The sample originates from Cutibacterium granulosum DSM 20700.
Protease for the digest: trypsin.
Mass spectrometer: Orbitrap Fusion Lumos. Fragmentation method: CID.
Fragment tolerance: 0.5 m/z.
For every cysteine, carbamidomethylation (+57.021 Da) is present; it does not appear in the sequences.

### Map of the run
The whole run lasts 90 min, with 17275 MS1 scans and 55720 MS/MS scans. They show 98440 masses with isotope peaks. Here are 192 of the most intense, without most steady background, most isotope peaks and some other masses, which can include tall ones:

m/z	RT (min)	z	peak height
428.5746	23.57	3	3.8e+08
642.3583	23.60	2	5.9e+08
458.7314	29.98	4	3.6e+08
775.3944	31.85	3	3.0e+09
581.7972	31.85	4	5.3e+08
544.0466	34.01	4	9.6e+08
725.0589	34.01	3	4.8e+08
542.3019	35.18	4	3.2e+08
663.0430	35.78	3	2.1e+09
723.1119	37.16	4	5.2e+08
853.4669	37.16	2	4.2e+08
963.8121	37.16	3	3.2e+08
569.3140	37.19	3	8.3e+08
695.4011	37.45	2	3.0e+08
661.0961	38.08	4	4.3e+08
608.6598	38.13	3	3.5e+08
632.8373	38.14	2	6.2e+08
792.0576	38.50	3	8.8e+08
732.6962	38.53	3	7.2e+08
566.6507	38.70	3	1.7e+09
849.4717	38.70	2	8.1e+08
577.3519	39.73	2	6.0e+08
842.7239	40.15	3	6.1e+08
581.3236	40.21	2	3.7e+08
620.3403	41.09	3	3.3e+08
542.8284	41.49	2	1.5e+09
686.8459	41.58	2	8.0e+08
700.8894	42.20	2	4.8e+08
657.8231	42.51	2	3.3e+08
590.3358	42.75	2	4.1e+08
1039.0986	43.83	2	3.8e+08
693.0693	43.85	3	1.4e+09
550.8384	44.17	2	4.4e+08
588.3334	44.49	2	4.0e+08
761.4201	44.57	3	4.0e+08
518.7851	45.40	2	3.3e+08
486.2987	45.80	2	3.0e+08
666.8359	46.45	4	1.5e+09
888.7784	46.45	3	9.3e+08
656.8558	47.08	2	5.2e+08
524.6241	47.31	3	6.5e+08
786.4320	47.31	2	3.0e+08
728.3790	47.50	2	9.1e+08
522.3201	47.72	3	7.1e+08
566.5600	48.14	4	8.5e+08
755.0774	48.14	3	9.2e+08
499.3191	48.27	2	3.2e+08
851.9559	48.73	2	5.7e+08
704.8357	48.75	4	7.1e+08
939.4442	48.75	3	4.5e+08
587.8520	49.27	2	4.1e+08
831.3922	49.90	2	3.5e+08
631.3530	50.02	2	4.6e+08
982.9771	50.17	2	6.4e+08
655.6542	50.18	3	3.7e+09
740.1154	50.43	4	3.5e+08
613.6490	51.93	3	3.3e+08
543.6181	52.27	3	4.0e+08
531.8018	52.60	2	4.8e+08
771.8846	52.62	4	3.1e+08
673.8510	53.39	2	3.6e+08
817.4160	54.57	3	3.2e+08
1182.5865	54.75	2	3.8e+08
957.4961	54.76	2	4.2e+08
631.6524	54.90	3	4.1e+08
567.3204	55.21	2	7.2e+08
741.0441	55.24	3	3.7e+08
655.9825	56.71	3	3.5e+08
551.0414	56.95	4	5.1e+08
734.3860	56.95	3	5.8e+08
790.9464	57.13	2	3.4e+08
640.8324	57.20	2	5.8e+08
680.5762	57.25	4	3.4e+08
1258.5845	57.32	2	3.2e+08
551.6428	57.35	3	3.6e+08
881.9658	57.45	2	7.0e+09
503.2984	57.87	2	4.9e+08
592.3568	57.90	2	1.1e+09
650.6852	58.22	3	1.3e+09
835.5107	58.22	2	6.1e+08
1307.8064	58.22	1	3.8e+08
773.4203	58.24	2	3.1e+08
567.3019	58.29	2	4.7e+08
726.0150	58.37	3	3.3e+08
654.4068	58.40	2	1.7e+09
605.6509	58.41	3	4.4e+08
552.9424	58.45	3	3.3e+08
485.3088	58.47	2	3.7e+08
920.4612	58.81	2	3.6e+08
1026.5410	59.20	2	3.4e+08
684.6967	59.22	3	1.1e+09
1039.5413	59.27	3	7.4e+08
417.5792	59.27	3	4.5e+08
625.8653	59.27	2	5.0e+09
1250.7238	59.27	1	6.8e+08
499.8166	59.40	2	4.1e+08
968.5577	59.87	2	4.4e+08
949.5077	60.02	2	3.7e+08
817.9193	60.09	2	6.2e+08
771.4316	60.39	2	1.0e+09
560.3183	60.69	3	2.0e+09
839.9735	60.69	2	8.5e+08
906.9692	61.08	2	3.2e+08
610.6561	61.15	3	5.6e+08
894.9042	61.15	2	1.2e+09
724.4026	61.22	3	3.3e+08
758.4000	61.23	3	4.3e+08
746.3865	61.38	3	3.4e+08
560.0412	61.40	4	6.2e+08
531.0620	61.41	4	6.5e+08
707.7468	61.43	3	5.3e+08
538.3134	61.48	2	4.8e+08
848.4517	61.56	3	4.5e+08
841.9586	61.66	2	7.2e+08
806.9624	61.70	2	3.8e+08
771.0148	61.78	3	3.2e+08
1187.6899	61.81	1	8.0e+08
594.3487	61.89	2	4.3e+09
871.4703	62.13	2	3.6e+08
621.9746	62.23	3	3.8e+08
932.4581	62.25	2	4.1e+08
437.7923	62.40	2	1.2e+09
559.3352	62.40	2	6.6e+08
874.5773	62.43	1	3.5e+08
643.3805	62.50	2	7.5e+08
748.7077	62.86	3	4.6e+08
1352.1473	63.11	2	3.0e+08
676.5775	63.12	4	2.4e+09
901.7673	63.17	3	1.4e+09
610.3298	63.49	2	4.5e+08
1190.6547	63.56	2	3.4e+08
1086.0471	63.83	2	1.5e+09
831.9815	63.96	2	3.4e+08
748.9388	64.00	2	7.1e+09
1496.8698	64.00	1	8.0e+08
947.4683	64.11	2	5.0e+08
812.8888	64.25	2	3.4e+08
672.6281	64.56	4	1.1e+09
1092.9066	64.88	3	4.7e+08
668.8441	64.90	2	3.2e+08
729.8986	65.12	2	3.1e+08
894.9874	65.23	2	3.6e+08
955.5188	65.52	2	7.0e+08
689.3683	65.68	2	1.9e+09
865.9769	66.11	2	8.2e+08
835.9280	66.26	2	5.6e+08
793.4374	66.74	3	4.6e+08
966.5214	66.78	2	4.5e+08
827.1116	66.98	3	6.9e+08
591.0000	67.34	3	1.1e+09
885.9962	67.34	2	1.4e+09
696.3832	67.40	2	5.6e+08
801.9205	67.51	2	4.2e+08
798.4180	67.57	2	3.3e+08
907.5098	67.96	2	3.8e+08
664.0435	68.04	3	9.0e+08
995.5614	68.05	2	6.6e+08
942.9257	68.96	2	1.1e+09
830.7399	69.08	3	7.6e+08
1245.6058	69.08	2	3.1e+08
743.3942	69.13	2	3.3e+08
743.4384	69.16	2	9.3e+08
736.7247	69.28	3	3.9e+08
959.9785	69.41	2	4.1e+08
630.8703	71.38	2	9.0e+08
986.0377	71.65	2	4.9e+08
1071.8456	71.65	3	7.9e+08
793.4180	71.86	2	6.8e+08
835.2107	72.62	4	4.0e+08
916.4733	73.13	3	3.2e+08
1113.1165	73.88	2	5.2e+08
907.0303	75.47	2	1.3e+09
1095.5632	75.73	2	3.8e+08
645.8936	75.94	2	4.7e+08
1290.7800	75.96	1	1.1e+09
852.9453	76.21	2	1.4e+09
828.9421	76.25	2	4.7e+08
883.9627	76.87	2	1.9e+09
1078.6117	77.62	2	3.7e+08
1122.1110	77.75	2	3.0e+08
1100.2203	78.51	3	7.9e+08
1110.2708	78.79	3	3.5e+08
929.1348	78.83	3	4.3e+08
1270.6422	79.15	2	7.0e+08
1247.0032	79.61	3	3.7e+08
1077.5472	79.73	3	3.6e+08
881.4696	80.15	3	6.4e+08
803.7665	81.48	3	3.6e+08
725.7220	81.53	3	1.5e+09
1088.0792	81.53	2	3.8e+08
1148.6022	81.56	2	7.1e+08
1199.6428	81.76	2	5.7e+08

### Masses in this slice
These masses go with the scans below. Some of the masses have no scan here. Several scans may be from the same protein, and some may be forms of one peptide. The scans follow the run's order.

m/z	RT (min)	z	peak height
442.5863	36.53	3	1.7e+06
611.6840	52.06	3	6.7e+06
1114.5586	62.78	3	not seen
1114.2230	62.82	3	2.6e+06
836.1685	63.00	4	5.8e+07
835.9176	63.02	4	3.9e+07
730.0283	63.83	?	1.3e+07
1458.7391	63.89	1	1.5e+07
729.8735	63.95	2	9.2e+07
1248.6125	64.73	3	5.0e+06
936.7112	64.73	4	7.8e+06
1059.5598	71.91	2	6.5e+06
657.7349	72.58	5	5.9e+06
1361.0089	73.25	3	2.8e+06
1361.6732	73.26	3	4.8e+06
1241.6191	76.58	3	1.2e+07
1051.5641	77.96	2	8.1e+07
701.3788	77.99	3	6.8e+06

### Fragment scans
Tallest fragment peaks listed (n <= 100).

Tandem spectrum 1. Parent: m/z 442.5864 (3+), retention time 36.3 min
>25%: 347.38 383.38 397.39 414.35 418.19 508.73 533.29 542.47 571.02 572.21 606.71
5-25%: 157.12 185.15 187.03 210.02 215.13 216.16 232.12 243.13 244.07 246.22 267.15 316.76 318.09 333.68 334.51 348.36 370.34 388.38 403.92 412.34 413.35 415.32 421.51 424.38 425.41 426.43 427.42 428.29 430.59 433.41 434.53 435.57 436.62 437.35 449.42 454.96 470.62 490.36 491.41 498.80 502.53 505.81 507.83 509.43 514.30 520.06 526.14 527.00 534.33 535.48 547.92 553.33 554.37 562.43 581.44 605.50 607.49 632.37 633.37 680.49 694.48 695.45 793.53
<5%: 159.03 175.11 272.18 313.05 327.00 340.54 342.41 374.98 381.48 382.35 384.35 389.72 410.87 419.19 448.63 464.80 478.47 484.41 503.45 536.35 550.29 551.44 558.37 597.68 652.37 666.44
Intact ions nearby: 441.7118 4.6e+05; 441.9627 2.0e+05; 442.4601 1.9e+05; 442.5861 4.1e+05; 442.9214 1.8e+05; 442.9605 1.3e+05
ID: IEKLPLVDADGR, 0.99
Annotated peaks:
- y1, 175.11
- y2, 232.12
- y4, 418.19
- y5, 533.29
- y6, 632.37
- y6++, 316.76
- y10++, 542.47
- y11++, 606.71
- b2, 243.13
- b4, 484.41
- b5, 581.44
- b6, 694.48
- b7, 793.53
- b7++, 397.39
- b8++, 454.96
- b9++, 490.36
- b10++, 547.92
- y1-H2O, 157.12
- b7-H2O++, 388.38
- a2 or y2-NH3, 215.13
- y4 iso1, 419.19
- y5 iso1, 534.33
- y6 iso1, 633.37
- b6 iso1, 695.45

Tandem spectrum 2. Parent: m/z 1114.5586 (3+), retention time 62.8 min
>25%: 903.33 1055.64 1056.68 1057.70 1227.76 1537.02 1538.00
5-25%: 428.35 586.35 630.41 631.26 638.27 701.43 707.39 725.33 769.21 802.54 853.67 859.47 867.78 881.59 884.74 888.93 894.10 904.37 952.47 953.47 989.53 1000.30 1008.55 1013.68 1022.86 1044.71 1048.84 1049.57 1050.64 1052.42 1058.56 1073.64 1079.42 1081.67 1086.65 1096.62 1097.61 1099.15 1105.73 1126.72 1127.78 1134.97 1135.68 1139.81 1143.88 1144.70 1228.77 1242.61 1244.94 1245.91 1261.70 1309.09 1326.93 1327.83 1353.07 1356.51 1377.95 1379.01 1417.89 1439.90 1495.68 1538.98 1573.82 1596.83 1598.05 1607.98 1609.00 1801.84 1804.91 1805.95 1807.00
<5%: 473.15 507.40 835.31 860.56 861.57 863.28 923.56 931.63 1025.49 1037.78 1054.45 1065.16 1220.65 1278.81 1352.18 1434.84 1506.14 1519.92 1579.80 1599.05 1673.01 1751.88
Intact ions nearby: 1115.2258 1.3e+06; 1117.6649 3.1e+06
ID: FEDDMSKPVSEVMTHAPLVTAPVGTAPSDALK via the M+1 peak, 0.99
Annotated peaks:
- y6, 630.41
- y7, 701.43
- y8, 802.54
- y9, 859.47
- y11, 1055.64
- y12, 1126.72
- y13, 1227.76
- y14, 1326.93
- y15, 1439.90
- y16, 1537.02
- y16++, 769.21
- y17, 1607.98
- y19++, 923.56
- y25++, 1244.94
- y28++, 1417.89
- b4, 507.40
- b5, 638.27
- b6, 725.33
- b9, 1049.57
- b13, 1495.68
- b14, 1596.83
- b15++, 867.78
- b16, 1804.91
- b16++, 903.33
- b21++, 1143.88
- b26++, 1356.51
- y4-H2O, 428.35
- y16-NH3, 1519.92
- b6-H2O, 707.39
- b14-NH3, 1579.80
- b20-H2O++, 1099.15
- y6 iso1, 631.26
- y9 iso1, 860.56
- y11 iso1, 1056.68
- y12 iso1, 1127.78
- y13 iso1, 1228.77
- y14 iso1, 1327.83
- y16 iso1, 1538.00
- y17 iso1, 1609.00
- b16 iso1, 1805.95

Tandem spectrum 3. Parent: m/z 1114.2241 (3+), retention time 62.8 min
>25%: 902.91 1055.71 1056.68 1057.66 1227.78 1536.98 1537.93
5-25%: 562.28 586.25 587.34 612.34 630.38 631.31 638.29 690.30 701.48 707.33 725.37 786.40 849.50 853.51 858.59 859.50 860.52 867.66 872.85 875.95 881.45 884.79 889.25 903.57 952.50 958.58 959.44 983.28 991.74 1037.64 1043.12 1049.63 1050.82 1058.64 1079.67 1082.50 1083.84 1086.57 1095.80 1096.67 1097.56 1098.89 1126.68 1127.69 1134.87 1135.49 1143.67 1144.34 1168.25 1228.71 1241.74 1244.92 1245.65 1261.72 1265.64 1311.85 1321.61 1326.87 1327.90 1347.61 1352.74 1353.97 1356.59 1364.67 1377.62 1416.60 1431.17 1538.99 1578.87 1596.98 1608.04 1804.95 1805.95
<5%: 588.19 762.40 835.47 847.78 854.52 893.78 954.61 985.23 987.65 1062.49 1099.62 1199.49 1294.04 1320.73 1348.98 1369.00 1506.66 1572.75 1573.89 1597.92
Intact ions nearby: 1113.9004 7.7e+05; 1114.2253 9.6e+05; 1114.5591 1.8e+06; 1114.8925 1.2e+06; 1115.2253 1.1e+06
ID: FEDDMSKPVSEVMTHAPLVTAPVGTAPSDALK, 0.99
Annotated peaks:
- y6, 630.38
- y7, 701.48
- y9, 859.50
- y10, 958.58
- y11, 1055.71
- y12, 1126.68
- y13, 1227.78
- y14, 1326.87
- y16, 1536.98
- y17, 1608.04
- y25++, 1244.92
- b5, 638.29
- b6, 725.37
- b7, 853.51
- b9, 1049.63
- b11, 1265.64
- b12, 1364.67
- b15++, 867.66
- b16, 1804.95
- b16++, 902.91
- b21++, 1143.67
- b23++, 1241.74
- b25++, 1320.73
- b26++, 1356.59
- y11-H2O, 1037.64
- b6-H2O, 707.33
- b7-H2O, 835.47
- b14-H2O, 1578.87
- b21-H2O++, 1134.87
- y6 iso1, 631.31
- b7 iso1, 854.52
- y9 iso1, 860.52
- y11 iso1, 1056.68
- y12 iso1, 1127.69
- y13 iso1, 1228.71
- y14 iso1, 1327.90
- y16 iso1, 1537.93
- b16 iso1, 1805.95

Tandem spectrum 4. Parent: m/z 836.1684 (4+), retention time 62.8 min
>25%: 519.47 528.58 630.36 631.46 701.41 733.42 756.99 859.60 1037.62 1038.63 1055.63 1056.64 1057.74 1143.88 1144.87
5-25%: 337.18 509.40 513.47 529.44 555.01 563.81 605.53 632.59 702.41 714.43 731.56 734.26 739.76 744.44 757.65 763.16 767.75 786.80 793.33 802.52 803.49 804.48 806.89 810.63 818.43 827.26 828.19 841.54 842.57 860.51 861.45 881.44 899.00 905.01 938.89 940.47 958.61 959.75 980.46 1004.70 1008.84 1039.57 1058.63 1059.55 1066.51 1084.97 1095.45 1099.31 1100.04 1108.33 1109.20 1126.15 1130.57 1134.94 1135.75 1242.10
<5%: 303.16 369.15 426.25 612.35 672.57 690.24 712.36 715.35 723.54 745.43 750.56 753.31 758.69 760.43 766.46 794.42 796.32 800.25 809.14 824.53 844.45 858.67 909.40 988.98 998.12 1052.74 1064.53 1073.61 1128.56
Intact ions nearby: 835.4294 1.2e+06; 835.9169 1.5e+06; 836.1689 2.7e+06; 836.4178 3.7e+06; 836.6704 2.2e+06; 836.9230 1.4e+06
ID: FEDDMSKPVSEVMTHAPLVTAPVGTAPSDALK via the M+1 peak, 0.90
Annotated peaks:
- y6, 630.36
- y7, 701.41
- y8, 802.52
- y9, 859.60
- y10, 958.61
- y11, 1055.63
- y11++, 528.58
- b20++, 1108.33
- b21++, 1143.88
- y6-H2O, 612.35
- y11-H2O, 1037.62
- b20-H2O++, 1099.31
- y6 iso1, 631.46
- y7 iso1, 702.41
- y9 iso1, 860.51
- y10 iso1, 959.75
- y11 iso1, 1056.64

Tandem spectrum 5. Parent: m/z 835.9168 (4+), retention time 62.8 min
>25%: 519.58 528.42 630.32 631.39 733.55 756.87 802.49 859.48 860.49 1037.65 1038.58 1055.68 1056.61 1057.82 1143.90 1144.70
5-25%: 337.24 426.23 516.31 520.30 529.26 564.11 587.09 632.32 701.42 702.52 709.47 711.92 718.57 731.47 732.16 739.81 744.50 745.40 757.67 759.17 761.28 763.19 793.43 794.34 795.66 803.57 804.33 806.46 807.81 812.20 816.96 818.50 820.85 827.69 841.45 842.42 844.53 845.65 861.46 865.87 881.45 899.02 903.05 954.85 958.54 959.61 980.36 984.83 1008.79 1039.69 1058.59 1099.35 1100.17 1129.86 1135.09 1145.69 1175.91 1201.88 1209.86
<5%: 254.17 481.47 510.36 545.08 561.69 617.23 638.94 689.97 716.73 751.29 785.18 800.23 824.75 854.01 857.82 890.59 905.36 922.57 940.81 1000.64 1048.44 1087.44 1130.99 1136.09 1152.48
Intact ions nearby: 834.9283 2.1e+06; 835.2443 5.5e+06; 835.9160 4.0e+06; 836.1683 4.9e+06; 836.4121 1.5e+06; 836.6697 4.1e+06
The same neutral mass as scan 3, at another charge and at about the same time. Recurring here: scan 3's b16++, b21++, y6, y7, y9, y10 and y11.
ID: FEDDMSKPVSEVMTHAPLVTAPVGTAPSDALK, 0.90
Annotated peaks:
- y6, 630.32
- y7, 701.42
- y8, 802.49
- y9, 859.48
- y10, 958.54
- y11, 1055.68
- y11++, 528.42
- b16++, 903.05
- b21++, 1143.90
- y9-H2O, 841.45
- y6 iso1, 631.39
- y7 iso1, 702.52
- y8 iso1, 803.57
- y10 iso1, 959.61
- y11 iso1, 1056.61

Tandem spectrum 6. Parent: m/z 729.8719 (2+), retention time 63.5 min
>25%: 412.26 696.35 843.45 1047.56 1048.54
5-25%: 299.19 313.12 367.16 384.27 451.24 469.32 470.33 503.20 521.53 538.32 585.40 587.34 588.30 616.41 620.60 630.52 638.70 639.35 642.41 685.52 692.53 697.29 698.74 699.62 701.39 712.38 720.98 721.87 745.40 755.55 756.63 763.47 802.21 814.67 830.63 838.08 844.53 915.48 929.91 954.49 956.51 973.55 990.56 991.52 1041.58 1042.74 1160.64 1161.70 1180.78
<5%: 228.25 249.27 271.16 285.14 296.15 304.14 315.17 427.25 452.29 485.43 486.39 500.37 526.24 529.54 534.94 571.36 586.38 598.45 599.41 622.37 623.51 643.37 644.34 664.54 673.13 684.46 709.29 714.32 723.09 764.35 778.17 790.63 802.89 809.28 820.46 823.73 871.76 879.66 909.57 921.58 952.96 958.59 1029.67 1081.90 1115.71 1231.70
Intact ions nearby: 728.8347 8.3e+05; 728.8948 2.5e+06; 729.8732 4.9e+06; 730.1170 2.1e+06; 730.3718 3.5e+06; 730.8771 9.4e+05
ID: VGAAIGFFGTSFER, 0.99
Annotated peaks:
- y2, 304.14
- y3, 451.24
- y4, 538.32
- y5, 639.35
- y6, 696.35
- y7, 843.45
- y8, 990.56
- y9, 1047.56
- y10, 1160.64
- y11, 1231.70
- b3, 228.25
- b4, 299.19
- b5, 412.26
- b6, 469.32
- b7, 616.41
- b8, 763.47
- b9, 820.46
- b10, 921.58
- y5-NH3, 622.37
- y8-NH3, 973.55
- b7-H2O, 598.45
- b8-H2O, 745.40
- a4, 271.16
- a5, 384.27
- parent-H2O++, 720.98
- y3 iso1, 452.29
- y6 iso1, 697.29
- b8 iso1, 764.35
- y7 iso1, 844.53
- y9 iso1, 1048.54
- y10 iso1, 1161.70

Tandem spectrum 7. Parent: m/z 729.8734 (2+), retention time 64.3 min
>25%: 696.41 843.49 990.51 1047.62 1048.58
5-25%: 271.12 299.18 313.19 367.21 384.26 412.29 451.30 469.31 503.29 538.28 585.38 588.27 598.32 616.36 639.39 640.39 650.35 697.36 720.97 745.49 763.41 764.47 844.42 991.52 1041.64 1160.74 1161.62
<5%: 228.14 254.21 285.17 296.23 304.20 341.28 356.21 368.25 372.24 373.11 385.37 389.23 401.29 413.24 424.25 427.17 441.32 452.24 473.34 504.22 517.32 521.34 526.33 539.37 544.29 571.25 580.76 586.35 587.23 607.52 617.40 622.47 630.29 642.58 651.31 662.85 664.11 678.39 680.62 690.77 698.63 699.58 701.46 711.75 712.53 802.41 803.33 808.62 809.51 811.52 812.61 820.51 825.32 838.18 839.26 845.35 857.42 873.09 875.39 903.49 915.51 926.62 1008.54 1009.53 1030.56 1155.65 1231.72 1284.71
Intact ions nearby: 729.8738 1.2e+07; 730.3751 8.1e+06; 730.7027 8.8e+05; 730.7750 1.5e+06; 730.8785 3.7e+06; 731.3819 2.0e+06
The same precursor as scan 6. Recurring here: scan 6's y4, y5, y6, y7, y8, y9, y10 and y11.
ID: VGAAIGFFGTSFER, 0.99
Annotated peaks:
- y2, 304.20
- y4, 538.28
- y5, 639.39
- y6, 696.41
- y7, 843.49
- y8, 990.51
- y9, 1047.62
- y10, 1160.74
- y11, 1231.72
- b3, 228.14
- b4, 299.18
- b5, 412.29
- b6, 469.31
- b7, 616.36
- b8, 763.41
- b9, 820.51
- b11, 1008.54
- b12, 1155.65
- y4-NH3, 521.34
- y6-H2O, 678.39
- y9-NH3, 1030.56
- b7-H2O, 598.32
- b8-H2O, 745.49
- b9-H2O, 802.41
- b10-H2O, 903.49
- a5, 384.26
- a6, 441.32
- y3 or b6-H2O, 451.30
- parent-H2O++, 720.97
- b5 iso1, 413.24
- y4 iso1, 539.37
- b7 iso1, 617.40
- y6 iso1, 697.36
- b8 iso1, 764.47
- y7 iso1, 844.42
- y8 iso1, 991.52
- b11 iso1, 1009.53
- y9 iso1, 1048.58
- y10 iso1, 1161.62

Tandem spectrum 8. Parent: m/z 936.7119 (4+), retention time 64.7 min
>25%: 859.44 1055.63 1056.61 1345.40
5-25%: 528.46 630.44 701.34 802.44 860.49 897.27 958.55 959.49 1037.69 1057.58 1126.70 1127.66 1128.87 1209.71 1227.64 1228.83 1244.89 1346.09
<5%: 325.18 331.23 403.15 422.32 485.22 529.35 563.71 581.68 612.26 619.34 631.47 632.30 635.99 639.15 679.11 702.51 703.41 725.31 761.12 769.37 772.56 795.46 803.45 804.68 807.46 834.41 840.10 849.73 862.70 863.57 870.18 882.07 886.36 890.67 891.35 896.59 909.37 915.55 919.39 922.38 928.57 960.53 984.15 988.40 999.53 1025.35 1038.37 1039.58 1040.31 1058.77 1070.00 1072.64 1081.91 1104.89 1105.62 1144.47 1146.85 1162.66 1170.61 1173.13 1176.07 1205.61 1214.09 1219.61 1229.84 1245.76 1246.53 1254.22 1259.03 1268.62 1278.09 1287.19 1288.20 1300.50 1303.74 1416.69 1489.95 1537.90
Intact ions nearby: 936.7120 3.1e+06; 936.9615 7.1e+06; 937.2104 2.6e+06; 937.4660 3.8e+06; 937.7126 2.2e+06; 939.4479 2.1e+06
ID: DMRFEDDMSKPVSEVMTHAPLVTAPVGTAPSDALK via the M+1 peak, 0.99
Annotated peaks:
- y3, 331.23
- y6, 630.44
- y7, 701.34
- y8, 802.44
- y9, 859.44
- y10, 958.55
- y11, 1055.63
- y11++, 528.46
- y12, 1126.70
- y13, 1227.64
- b3, 403.15
- b7, 909.37
- b8, 1040.31
- y11-H2O, 1037.69
- b7-H2O, 891.35
- y6 iso1, 631.47
- y7 iso1, 702.51
- y8 iso1, 803.45
- y9 iso1, 860.49
- y10 iso1, 959.49
- y11 iso1, 1056.61
- y13 iso1, 1228.83

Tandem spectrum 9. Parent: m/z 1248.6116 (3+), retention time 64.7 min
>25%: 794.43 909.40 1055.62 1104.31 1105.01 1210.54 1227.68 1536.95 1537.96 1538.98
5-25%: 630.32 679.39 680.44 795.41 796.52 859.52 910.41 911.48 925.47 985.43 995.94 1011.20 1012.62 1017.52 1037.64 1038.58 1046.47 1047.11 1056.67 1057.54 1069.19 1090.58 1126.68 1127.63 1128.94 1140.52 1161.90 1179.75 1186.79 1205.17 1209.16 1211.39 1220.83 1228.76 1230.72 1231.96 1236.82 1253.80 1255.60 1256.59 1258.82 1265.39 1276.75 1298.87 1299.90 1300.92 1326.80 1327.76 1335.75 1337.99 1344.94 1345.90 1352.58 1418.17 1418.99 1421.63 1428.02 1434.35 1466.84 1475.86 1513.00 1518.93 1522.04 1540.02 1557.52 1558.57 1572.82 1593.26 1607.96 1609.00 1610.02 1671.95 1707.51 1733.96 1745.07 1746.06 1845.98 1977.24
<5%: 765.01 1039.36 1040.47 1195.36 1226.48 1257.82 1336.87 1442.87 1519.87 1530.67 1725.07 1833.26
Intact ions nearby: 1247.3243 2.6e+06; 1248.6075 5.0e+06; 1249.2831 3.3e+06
ID: DMRFEDDMSKPVSEVMTHAPLVTAPVGTAPSDALK via the M+1 peak, 0.99
Annotated peaks:
- y6, 630.32
- y9, 859.52
- y11, 1055.62
- y12, 1126.68
- y13, 1227.68
- y14, 1326.80
- y16, 1536.95
- y17, 1607.96
- y18, 1745.07
- y19, 1845.98
- y20, 1977.24
- y28++, 1418.17
- b5, 679.39
- b6, 794.43
- b7, 909.40
- b8, 1040.47
- b10, 1255.60
- b11, 1352.58
- b19++, 1104.31
- b21++, 1209.16
- b22++, 1258.82
- b24++, 1344.94
- b26++, 1442.87
- b29++, 1557.52
- y11-H2O, 1037.64
- y16-H2O, 1518.93
- b24-H2O++, 1335.75
- b28-H2O++, 1513.00
- b5 iso1, 680.44
- b6 iso1, 795.41
- b7 iso1, 910.41
- y11 iso1, 1056.67
- y13 iso1, 1228.76
- b10 iso1, 1256.59
- y14 iso1, 1327.76
- y16 iso1, 1537.96

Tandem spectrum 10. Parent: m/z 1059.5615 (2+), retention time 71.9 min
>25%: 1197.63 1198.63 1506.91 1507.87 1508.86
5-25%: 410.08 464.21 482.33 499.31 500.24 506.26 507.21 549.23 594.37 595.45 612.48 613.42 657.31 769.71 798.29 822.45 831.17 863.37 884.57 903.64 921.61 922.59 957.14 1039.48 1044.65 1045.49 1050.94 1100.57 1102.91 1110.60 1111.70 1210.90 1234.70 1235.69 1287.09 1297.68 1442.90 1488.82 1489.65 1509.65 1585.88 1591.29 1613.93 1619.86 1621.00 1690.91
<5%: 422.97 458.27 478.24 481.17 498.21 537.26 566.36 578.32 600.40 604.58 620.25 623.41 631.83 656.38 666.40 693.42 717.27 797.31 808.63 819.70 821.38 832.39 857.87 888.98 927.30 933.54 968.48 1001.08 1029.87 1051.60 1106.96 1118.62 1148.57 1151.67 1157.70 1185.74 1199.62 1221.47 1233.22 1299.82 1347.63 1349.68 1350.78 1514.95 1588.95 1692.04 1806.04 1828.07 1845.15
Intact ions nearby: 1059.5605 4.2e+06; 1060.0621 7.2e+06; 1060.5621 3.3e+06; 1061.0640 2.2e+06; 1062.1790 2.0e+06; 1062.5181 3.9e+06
ID: NISLAIPLVSAAM[+15.9949]DTVTETR, 0.99
Annotated peaks:
- y4, 506.26
- y7, 821.38
- y8, 968.48
- y9, 1039.48
- y10, 1110.60
- y11, 1197.63
- y14, 1506.91
- y15, 1619.86
- y16, 1690.91
- b5, 499.31
- b6, 612.48
- b8, 822.45
- b9, 921.61
- b13, 1297.68
- y14-H2O, 1488.82
- b5-NH3, 482.33
- b6-H2O, 594.37
- b9-H2O, 903.64
- b5 iso1, 500.24
- y4 iso1, 507.21
- b6 iso1, 613.42
- b9 iso1, 922.59
- y10 iso1, 1111.70
- y11 iso1, 1198.63
- y14 iso1, 1507.87
- y15 iso1, 1621.00
- y16 iso1, 1692.04

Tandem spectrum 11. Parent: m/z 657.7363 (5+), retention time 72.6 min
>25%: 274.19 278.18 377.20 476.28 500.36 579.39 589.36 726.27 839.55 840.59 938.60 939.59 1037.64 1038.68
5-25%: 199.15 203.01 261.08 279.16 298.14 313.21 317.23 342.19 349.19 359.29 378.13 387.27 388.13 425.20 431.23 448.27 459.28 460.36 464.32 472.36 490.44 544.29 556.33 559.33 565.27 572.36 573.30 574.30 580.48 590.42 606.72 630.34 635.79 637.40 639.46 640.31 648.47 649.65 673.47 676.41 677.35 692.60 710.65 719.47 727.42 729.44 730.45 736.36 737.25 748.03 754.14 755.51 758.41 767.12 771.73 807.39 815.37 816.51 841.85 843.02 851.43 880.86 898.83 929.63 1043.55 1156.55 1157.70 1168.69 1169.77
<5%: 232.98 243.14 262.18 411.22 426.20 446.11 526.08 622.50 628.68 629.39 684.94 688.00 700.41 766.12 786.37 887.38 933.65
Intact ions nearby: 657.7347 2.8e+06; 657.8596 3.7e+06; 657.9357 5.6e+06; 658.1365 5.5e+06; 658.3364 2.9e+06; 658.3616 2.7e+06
ID: AMALIEEGIDLIVVDTAHGHTQGELDMIHR, 0.95
Annotated peaks:
- y3, 425.20
- y4, 556.33
- y19+++, 710.65
- b2, 203.01
- b3, 274.19
- b4, 387.27
- b5, 500.36
- b6, 629.39
- b7, 758.41
- b8, 815.37
- b11, 1156.55
- b29+++, 1037.64
- a4, 359.29
- a5, 472.36
- b10 or b20++, 1043.55
- b4 iso1, 388.13
- b8 iso1, 816.51

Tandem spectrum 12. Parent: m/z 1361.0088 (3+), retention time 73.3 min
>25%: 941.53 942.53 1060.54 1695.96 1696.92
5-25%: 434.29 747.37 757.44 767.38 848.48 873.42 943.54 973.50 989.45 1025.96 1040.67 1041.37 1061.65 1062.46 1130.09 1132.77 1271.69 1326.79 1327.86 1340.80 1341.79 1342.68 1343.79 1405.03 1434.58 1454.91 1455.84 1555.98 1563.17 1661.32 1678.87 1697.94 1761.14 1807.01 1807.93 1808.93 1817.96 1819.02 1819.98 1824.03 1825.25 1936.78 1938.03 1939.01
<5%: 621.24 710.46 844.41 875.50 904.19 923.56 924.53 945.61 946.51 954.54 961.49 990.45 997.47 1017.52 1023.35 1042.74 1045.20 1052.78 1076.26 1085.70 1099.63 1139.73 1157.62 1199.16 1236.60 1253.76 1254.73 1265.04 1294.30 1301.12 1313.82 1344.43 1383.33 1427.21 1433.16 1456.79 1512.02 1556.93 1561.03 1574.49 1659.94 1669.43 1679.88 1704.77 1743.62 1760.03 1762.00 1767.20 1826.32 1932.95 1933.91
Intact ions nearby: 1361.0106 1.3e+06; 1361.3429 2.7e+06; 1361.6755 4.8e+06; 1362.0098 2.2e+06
ID: SDRVSSDELAPLALTFDDVLLQPEESNVVPSHADTGTR, 0.99
Annotated peaks:
- y4, 434.29
- y7, 757.44
- y8, 844.41
- y9, 941.53
- y10, 1040.67
- y13, 1340.80
- y16, 1695.96
- y17, 1824.03
- y21++, 1132.77
- b7, 747.37
- b9, 989.45
- b10, 1060.54
- b11, 1157.62
- b13, 1341.79
- b14, 1454.91
- b15, 1555.98
- b17, 1817.96
- b18, 1932.95
- b33++, 1767.20
- y9-H2O, 923.56
- y9-NH3, 924.53
- y16-NH3, 1678.87
- y16++ or a8, 848.48
- y9 iso1, 942.53
- b9 iso1, 990.45
- b10 iso1, 1061.65
- b13 iso1, 1342.68
- b14 iso1, 1455.84
- b15 iso1, 1556.93
- y16-NH3 iso1, 1679.88
- y16 iso1, 1696.92
- b18 iso1, 1933.91

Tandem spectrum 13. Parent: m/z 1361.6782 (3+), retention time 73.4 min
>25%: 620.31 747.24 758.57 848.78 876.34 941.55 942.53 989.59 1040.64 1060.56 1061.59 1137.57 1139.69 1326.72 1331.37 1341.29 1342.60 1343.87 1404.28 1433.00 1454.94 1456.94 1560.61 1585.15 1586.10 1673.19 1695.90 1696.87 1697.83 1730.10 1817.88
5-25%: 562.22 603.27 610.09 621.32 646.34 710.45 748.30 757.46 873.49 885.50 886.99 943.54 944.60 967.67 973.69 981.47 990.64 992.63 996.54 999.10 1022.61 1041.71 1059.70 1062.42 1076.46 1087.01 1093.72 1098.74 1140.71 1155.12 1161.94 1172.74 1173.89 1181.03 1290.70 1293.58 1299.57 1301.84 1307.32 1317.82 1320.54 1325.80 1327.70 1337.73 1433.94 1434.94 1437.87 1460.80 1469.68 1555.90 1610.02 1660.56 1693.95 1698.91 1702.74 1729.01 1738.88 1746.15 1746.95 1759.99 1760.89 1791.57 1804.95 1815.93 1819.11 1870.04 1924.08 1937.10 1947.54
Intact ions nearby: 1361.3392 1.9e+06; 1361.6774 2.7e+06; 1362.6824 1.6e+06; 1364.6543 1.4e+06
ID: SDRVSSDELAPLALTFDDVLLQPEESNVVPSHADTGTR via the M+2 peak, 0.85; or anything else, 0.15
Annotated peaks:
- y6, 620.31
- y7, 757.46
- y9, 941.55
- y10, 1040.64
- y11, 1139.69
- y14, 1469.68
- y16, 1695.90
- y18, 1937.10
- b9, 989.59
- b10, 1060.56
- b14, 1454.94
- b15, 1555.90
- b17, 1817.88
- y10-H2O, 1022.61
- b9 iso1, 990.64
- y10 iso1, 1041.71
- b10 iso1, 1061.59
- y11 iso1, 1140.71
- y16 iso1, 1696.87

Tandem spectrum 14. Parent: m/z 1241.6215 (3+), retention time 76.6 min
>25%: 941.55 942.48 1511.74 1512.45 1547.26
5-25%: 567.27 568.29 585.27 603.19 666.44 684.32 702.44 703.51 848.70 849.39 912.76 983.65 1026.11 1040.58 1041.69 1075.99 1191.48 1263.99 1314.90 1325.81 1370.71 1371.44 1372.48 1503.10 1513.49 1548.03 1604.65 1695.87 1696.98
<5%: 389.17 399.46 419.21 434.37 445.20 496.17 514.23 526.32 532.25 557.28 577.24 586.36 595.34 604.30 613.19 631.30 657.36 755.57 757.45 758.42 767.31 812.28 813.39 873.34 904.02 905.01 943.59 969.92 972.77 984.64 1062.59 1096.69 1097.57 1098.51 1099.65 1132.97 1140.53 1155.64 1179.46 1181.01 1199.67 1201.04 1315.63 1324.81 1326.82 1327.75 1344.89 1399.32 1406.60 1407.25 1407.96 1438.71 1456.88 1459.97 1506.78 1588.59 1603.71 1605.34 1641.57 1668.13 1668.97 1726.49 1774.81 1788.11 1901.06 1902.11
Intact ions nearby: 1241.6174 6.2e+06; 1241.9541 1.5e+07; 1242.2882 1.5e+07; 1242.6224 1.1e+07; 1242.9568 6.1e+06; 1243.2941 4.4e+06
Compared with scan 12, the neutral mass is about 358.16 Da lighter. The peaks in common include that scan's y4, y7, y9 and y10. Shifted by that mass: scan 12's b7 to 389.17 (b4 here), b9 to 631.30 (b6 here), b10 to 702.44 (b7 here), b13 to 983.65 (b10 here), b14 to 1096.69 (b11 here).
ID: VSSDELAPLALTFDDVLLQPEESNVVPSHADTGTR, 0.90
Annotated peaks:
- y4, 434.37
- y7, 757.45
- y9, 941.55
- y10, 1040.58
- y16++, 848.70
- y23++, 1263.99
- y28++, 1511.74
- y29++, 1547.26
- y31++, 1668.13
- b4, 389.17
- b6, 631.30
- b7, 702.44
- b10, 983.65
- b11, 1096.69
- b13, 1344.89
- b7-H2O or y19+++, 684.32
- b7 iso1, 703.51
- b10 iso1, 984.64
- y10 iso1, 1041.69

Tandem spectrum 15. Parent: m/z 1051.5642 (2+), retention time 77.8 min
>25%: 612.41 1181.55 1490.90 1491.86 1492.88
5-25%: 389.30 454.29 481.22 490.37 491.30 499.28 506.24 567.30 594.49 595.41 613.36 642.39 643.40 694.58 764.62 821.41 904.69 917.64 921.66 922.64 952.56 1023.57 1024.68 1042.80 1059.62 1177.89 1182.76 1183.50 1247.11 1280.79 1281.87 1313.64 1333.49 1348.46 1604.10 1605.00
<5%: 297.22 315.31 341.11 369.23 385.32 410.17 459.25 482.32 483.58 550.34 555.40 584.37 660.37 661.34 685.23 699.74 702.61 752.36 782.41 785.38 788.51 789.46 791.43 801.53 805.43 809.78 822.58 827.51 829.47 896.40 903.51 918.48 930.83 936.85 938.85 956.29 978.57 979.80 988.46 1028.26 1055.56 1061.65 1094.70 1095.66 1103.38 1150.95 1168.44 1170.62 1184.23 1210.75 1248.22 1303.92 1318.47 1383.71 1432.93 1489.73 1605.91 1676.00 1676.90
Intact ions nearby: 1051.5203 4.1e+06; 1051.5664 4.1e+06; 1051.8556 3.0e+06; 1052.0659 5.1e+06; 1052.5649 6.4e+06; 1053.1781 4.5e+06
Against scan 10, the neutral mass is about 15.99 Da lighter. Shared peaks include scan 10's b5, b6, b9, y4 and y7. Moved by the same mass: scan 10's b13 to 1281.87, y8 to 952.56, y9 to 1023.57, y10 to 1094.70, y11 to 1181.55.
ID: NISLAIPLVSAAMDTVTETR, 0.99
Annotated peaks:
- y4, 506.24
- y7, 821.41
- y8, 952.56
- y9, 1023.57
- y10, 1094.70
- y11, 1181.55
- y12, 1280.79
- y14, 1490.90
- b3, 315.31
- b5, 499.28
- b6, 612.41
- b9, 921.66
- b13, 1281.87
- b3-H2O, 297.22
- b4-H2O, 410.17
- b5-H2O, 481.22
- b6-H2O, 594.49
- b8-NH3, 805.43
- b9-H2O, 903.51
- b9-NH3, 904.69
- b11-H2O, 1061.65
- a6, 584.37
- b6 iso1, 613.36
- b9 iso1, 922.64
- y10 iso1, 1095.66
- y14 iso1, 1491.86

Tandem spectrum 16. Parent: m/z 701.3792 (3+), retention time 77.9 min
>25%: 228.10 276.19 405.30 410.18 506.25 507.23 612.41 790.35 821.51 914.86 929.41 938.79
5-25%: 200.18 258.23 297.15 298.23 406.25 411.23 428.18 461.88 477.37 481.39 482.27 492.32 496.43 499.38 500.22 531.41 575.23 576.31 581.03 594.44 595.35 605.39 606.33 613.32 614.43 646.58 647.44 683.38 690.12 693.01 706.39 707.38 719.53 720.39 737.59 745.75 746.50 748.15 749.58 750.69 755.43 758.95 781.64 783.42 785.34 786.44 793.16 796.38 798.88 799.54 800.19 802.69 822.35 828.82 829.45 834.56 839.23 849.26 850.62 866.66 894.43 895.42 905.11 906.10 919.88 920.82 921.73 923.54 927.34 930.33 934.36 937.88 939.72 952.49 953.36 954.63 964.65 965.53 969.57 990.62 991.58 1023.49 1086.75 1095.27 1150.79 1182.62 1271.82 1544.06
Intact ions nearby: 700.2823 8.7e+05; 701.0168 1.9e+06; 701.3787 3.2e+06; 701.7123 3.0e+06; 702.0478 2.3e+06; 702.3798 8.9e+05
Same neutral mass as scan 15, in a different charge state and at about the same time. Shared peaks include that scan's b5, b6, y4, y7, y8 and y9.
ID: NISLAIPLVSAAMDTVTETR, 0.99
Annotated peaks:
- y2, 276.19
- y3, 405.30
- y4, 506.25
- y5, 605.39
- y6, 706.39
- y7, 821.51
- y8, 952.49
- y9, 1023.49
- y14++, 745.75
- y15++, 802.69
- y17++, 894.43
- y18++, 937.88
- b2, 228.10
- b4, 428.18
- b5, 499.38
- b6, 612.41
- b12, 1150.79
- b15++, 749.58
- b16++, 798.88
- b19++, 964.65
- y2-H2O, 258.23
- b3-H2O, 297.15
- b4-H2O, 410.18
- b5-H2O, 481.39
- b5-NH3, 482.27
- b6-H2O, 594.44
- b10-H2O, 990.62
- b10-NH3, 991.58
- b11-H2O++, 531.41
- b14-H2O++, 690.12
- b18-H2O++, 905.11
- a2, 200.18
- y3 iso1, 406.25
- b5 iso1, 500.22
- y4 iso1, 507.23
- y5 iso1, 606.33
- b6 iso1, 613.32
- y7 iso1, 822.35
- y8 iso1, 953.36

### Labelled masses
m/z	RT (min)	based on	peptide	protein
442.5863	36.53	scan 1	IEKLPLVDADGR	guaB
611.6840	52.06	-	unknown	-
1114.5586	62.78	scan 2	FEDDMSKPVSEVMTHAPLVTAPVGTAPSDALK via the M+1 peak	guaB
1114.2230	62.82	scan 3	FEDDMSKPVSEVMTHAPLVTAPVGTAPSDALK	guaB
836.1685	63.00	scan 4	FEDDMSKPVSEVMTHAPLVTAPVGTAPSDALK via the M+1 peak	guaB
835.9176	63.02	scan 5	FEDDMSKPVSEVMTHAPLVTAPVGTAPSDALK	guaB
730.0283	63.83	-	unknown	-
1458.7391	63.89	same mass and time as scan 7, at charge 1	VGAAIGFFGTSFER	guaB
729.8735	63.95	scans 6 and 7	VGAAIGFFGTSFER	guaB
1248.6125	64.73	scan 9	DMRFEDDMSKPVSEVMTHAPLVTAPVGTAPSDALK via the M+1 peak	guaB
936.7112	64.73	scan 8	DMRFEDDMSKPVSEVMTHAPLVTAPVGTAPSDALK via the M+1 peak	guaB
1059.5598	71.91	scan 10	NISLAIPLVSAAM[+15.9949]DTVTETR	guaB
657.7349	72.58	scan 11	AMALIEEGIDLIVVDTAHGHTQGELDMIHR	guaB
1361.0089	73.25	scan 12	SDRVSSDELAPLALTFDDVLLQPEESNVVPSHADTGTR	guaB
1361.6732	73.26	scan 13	SDRVSSDELAPLALTFDDVLLQPEESNVVPSHADTGTR via the M+2 peak	guaB
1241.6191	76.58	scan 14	VSSDELAPLALTFDDVLLQPEESNVVPSHADTGTR	guaB
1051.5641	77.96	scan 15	NISLAIPLVSAAMDTVTETR	guaB
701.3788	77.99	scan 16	NISLAIPLVSAAMDTVTETR	guaB

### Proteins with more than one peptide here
- Scans 1, 2, 3, 4, 5, 6, 7, 8, 9, 10, 11, 12, 13, 14, 15 and 16: 8 peptides of Inosine-5'-monophosphate dehydrogenase (guaB, U1EX47). These scans cover residues 2-39, 43-62, 144-178, 185-196 and 225-268 of its 501 residues.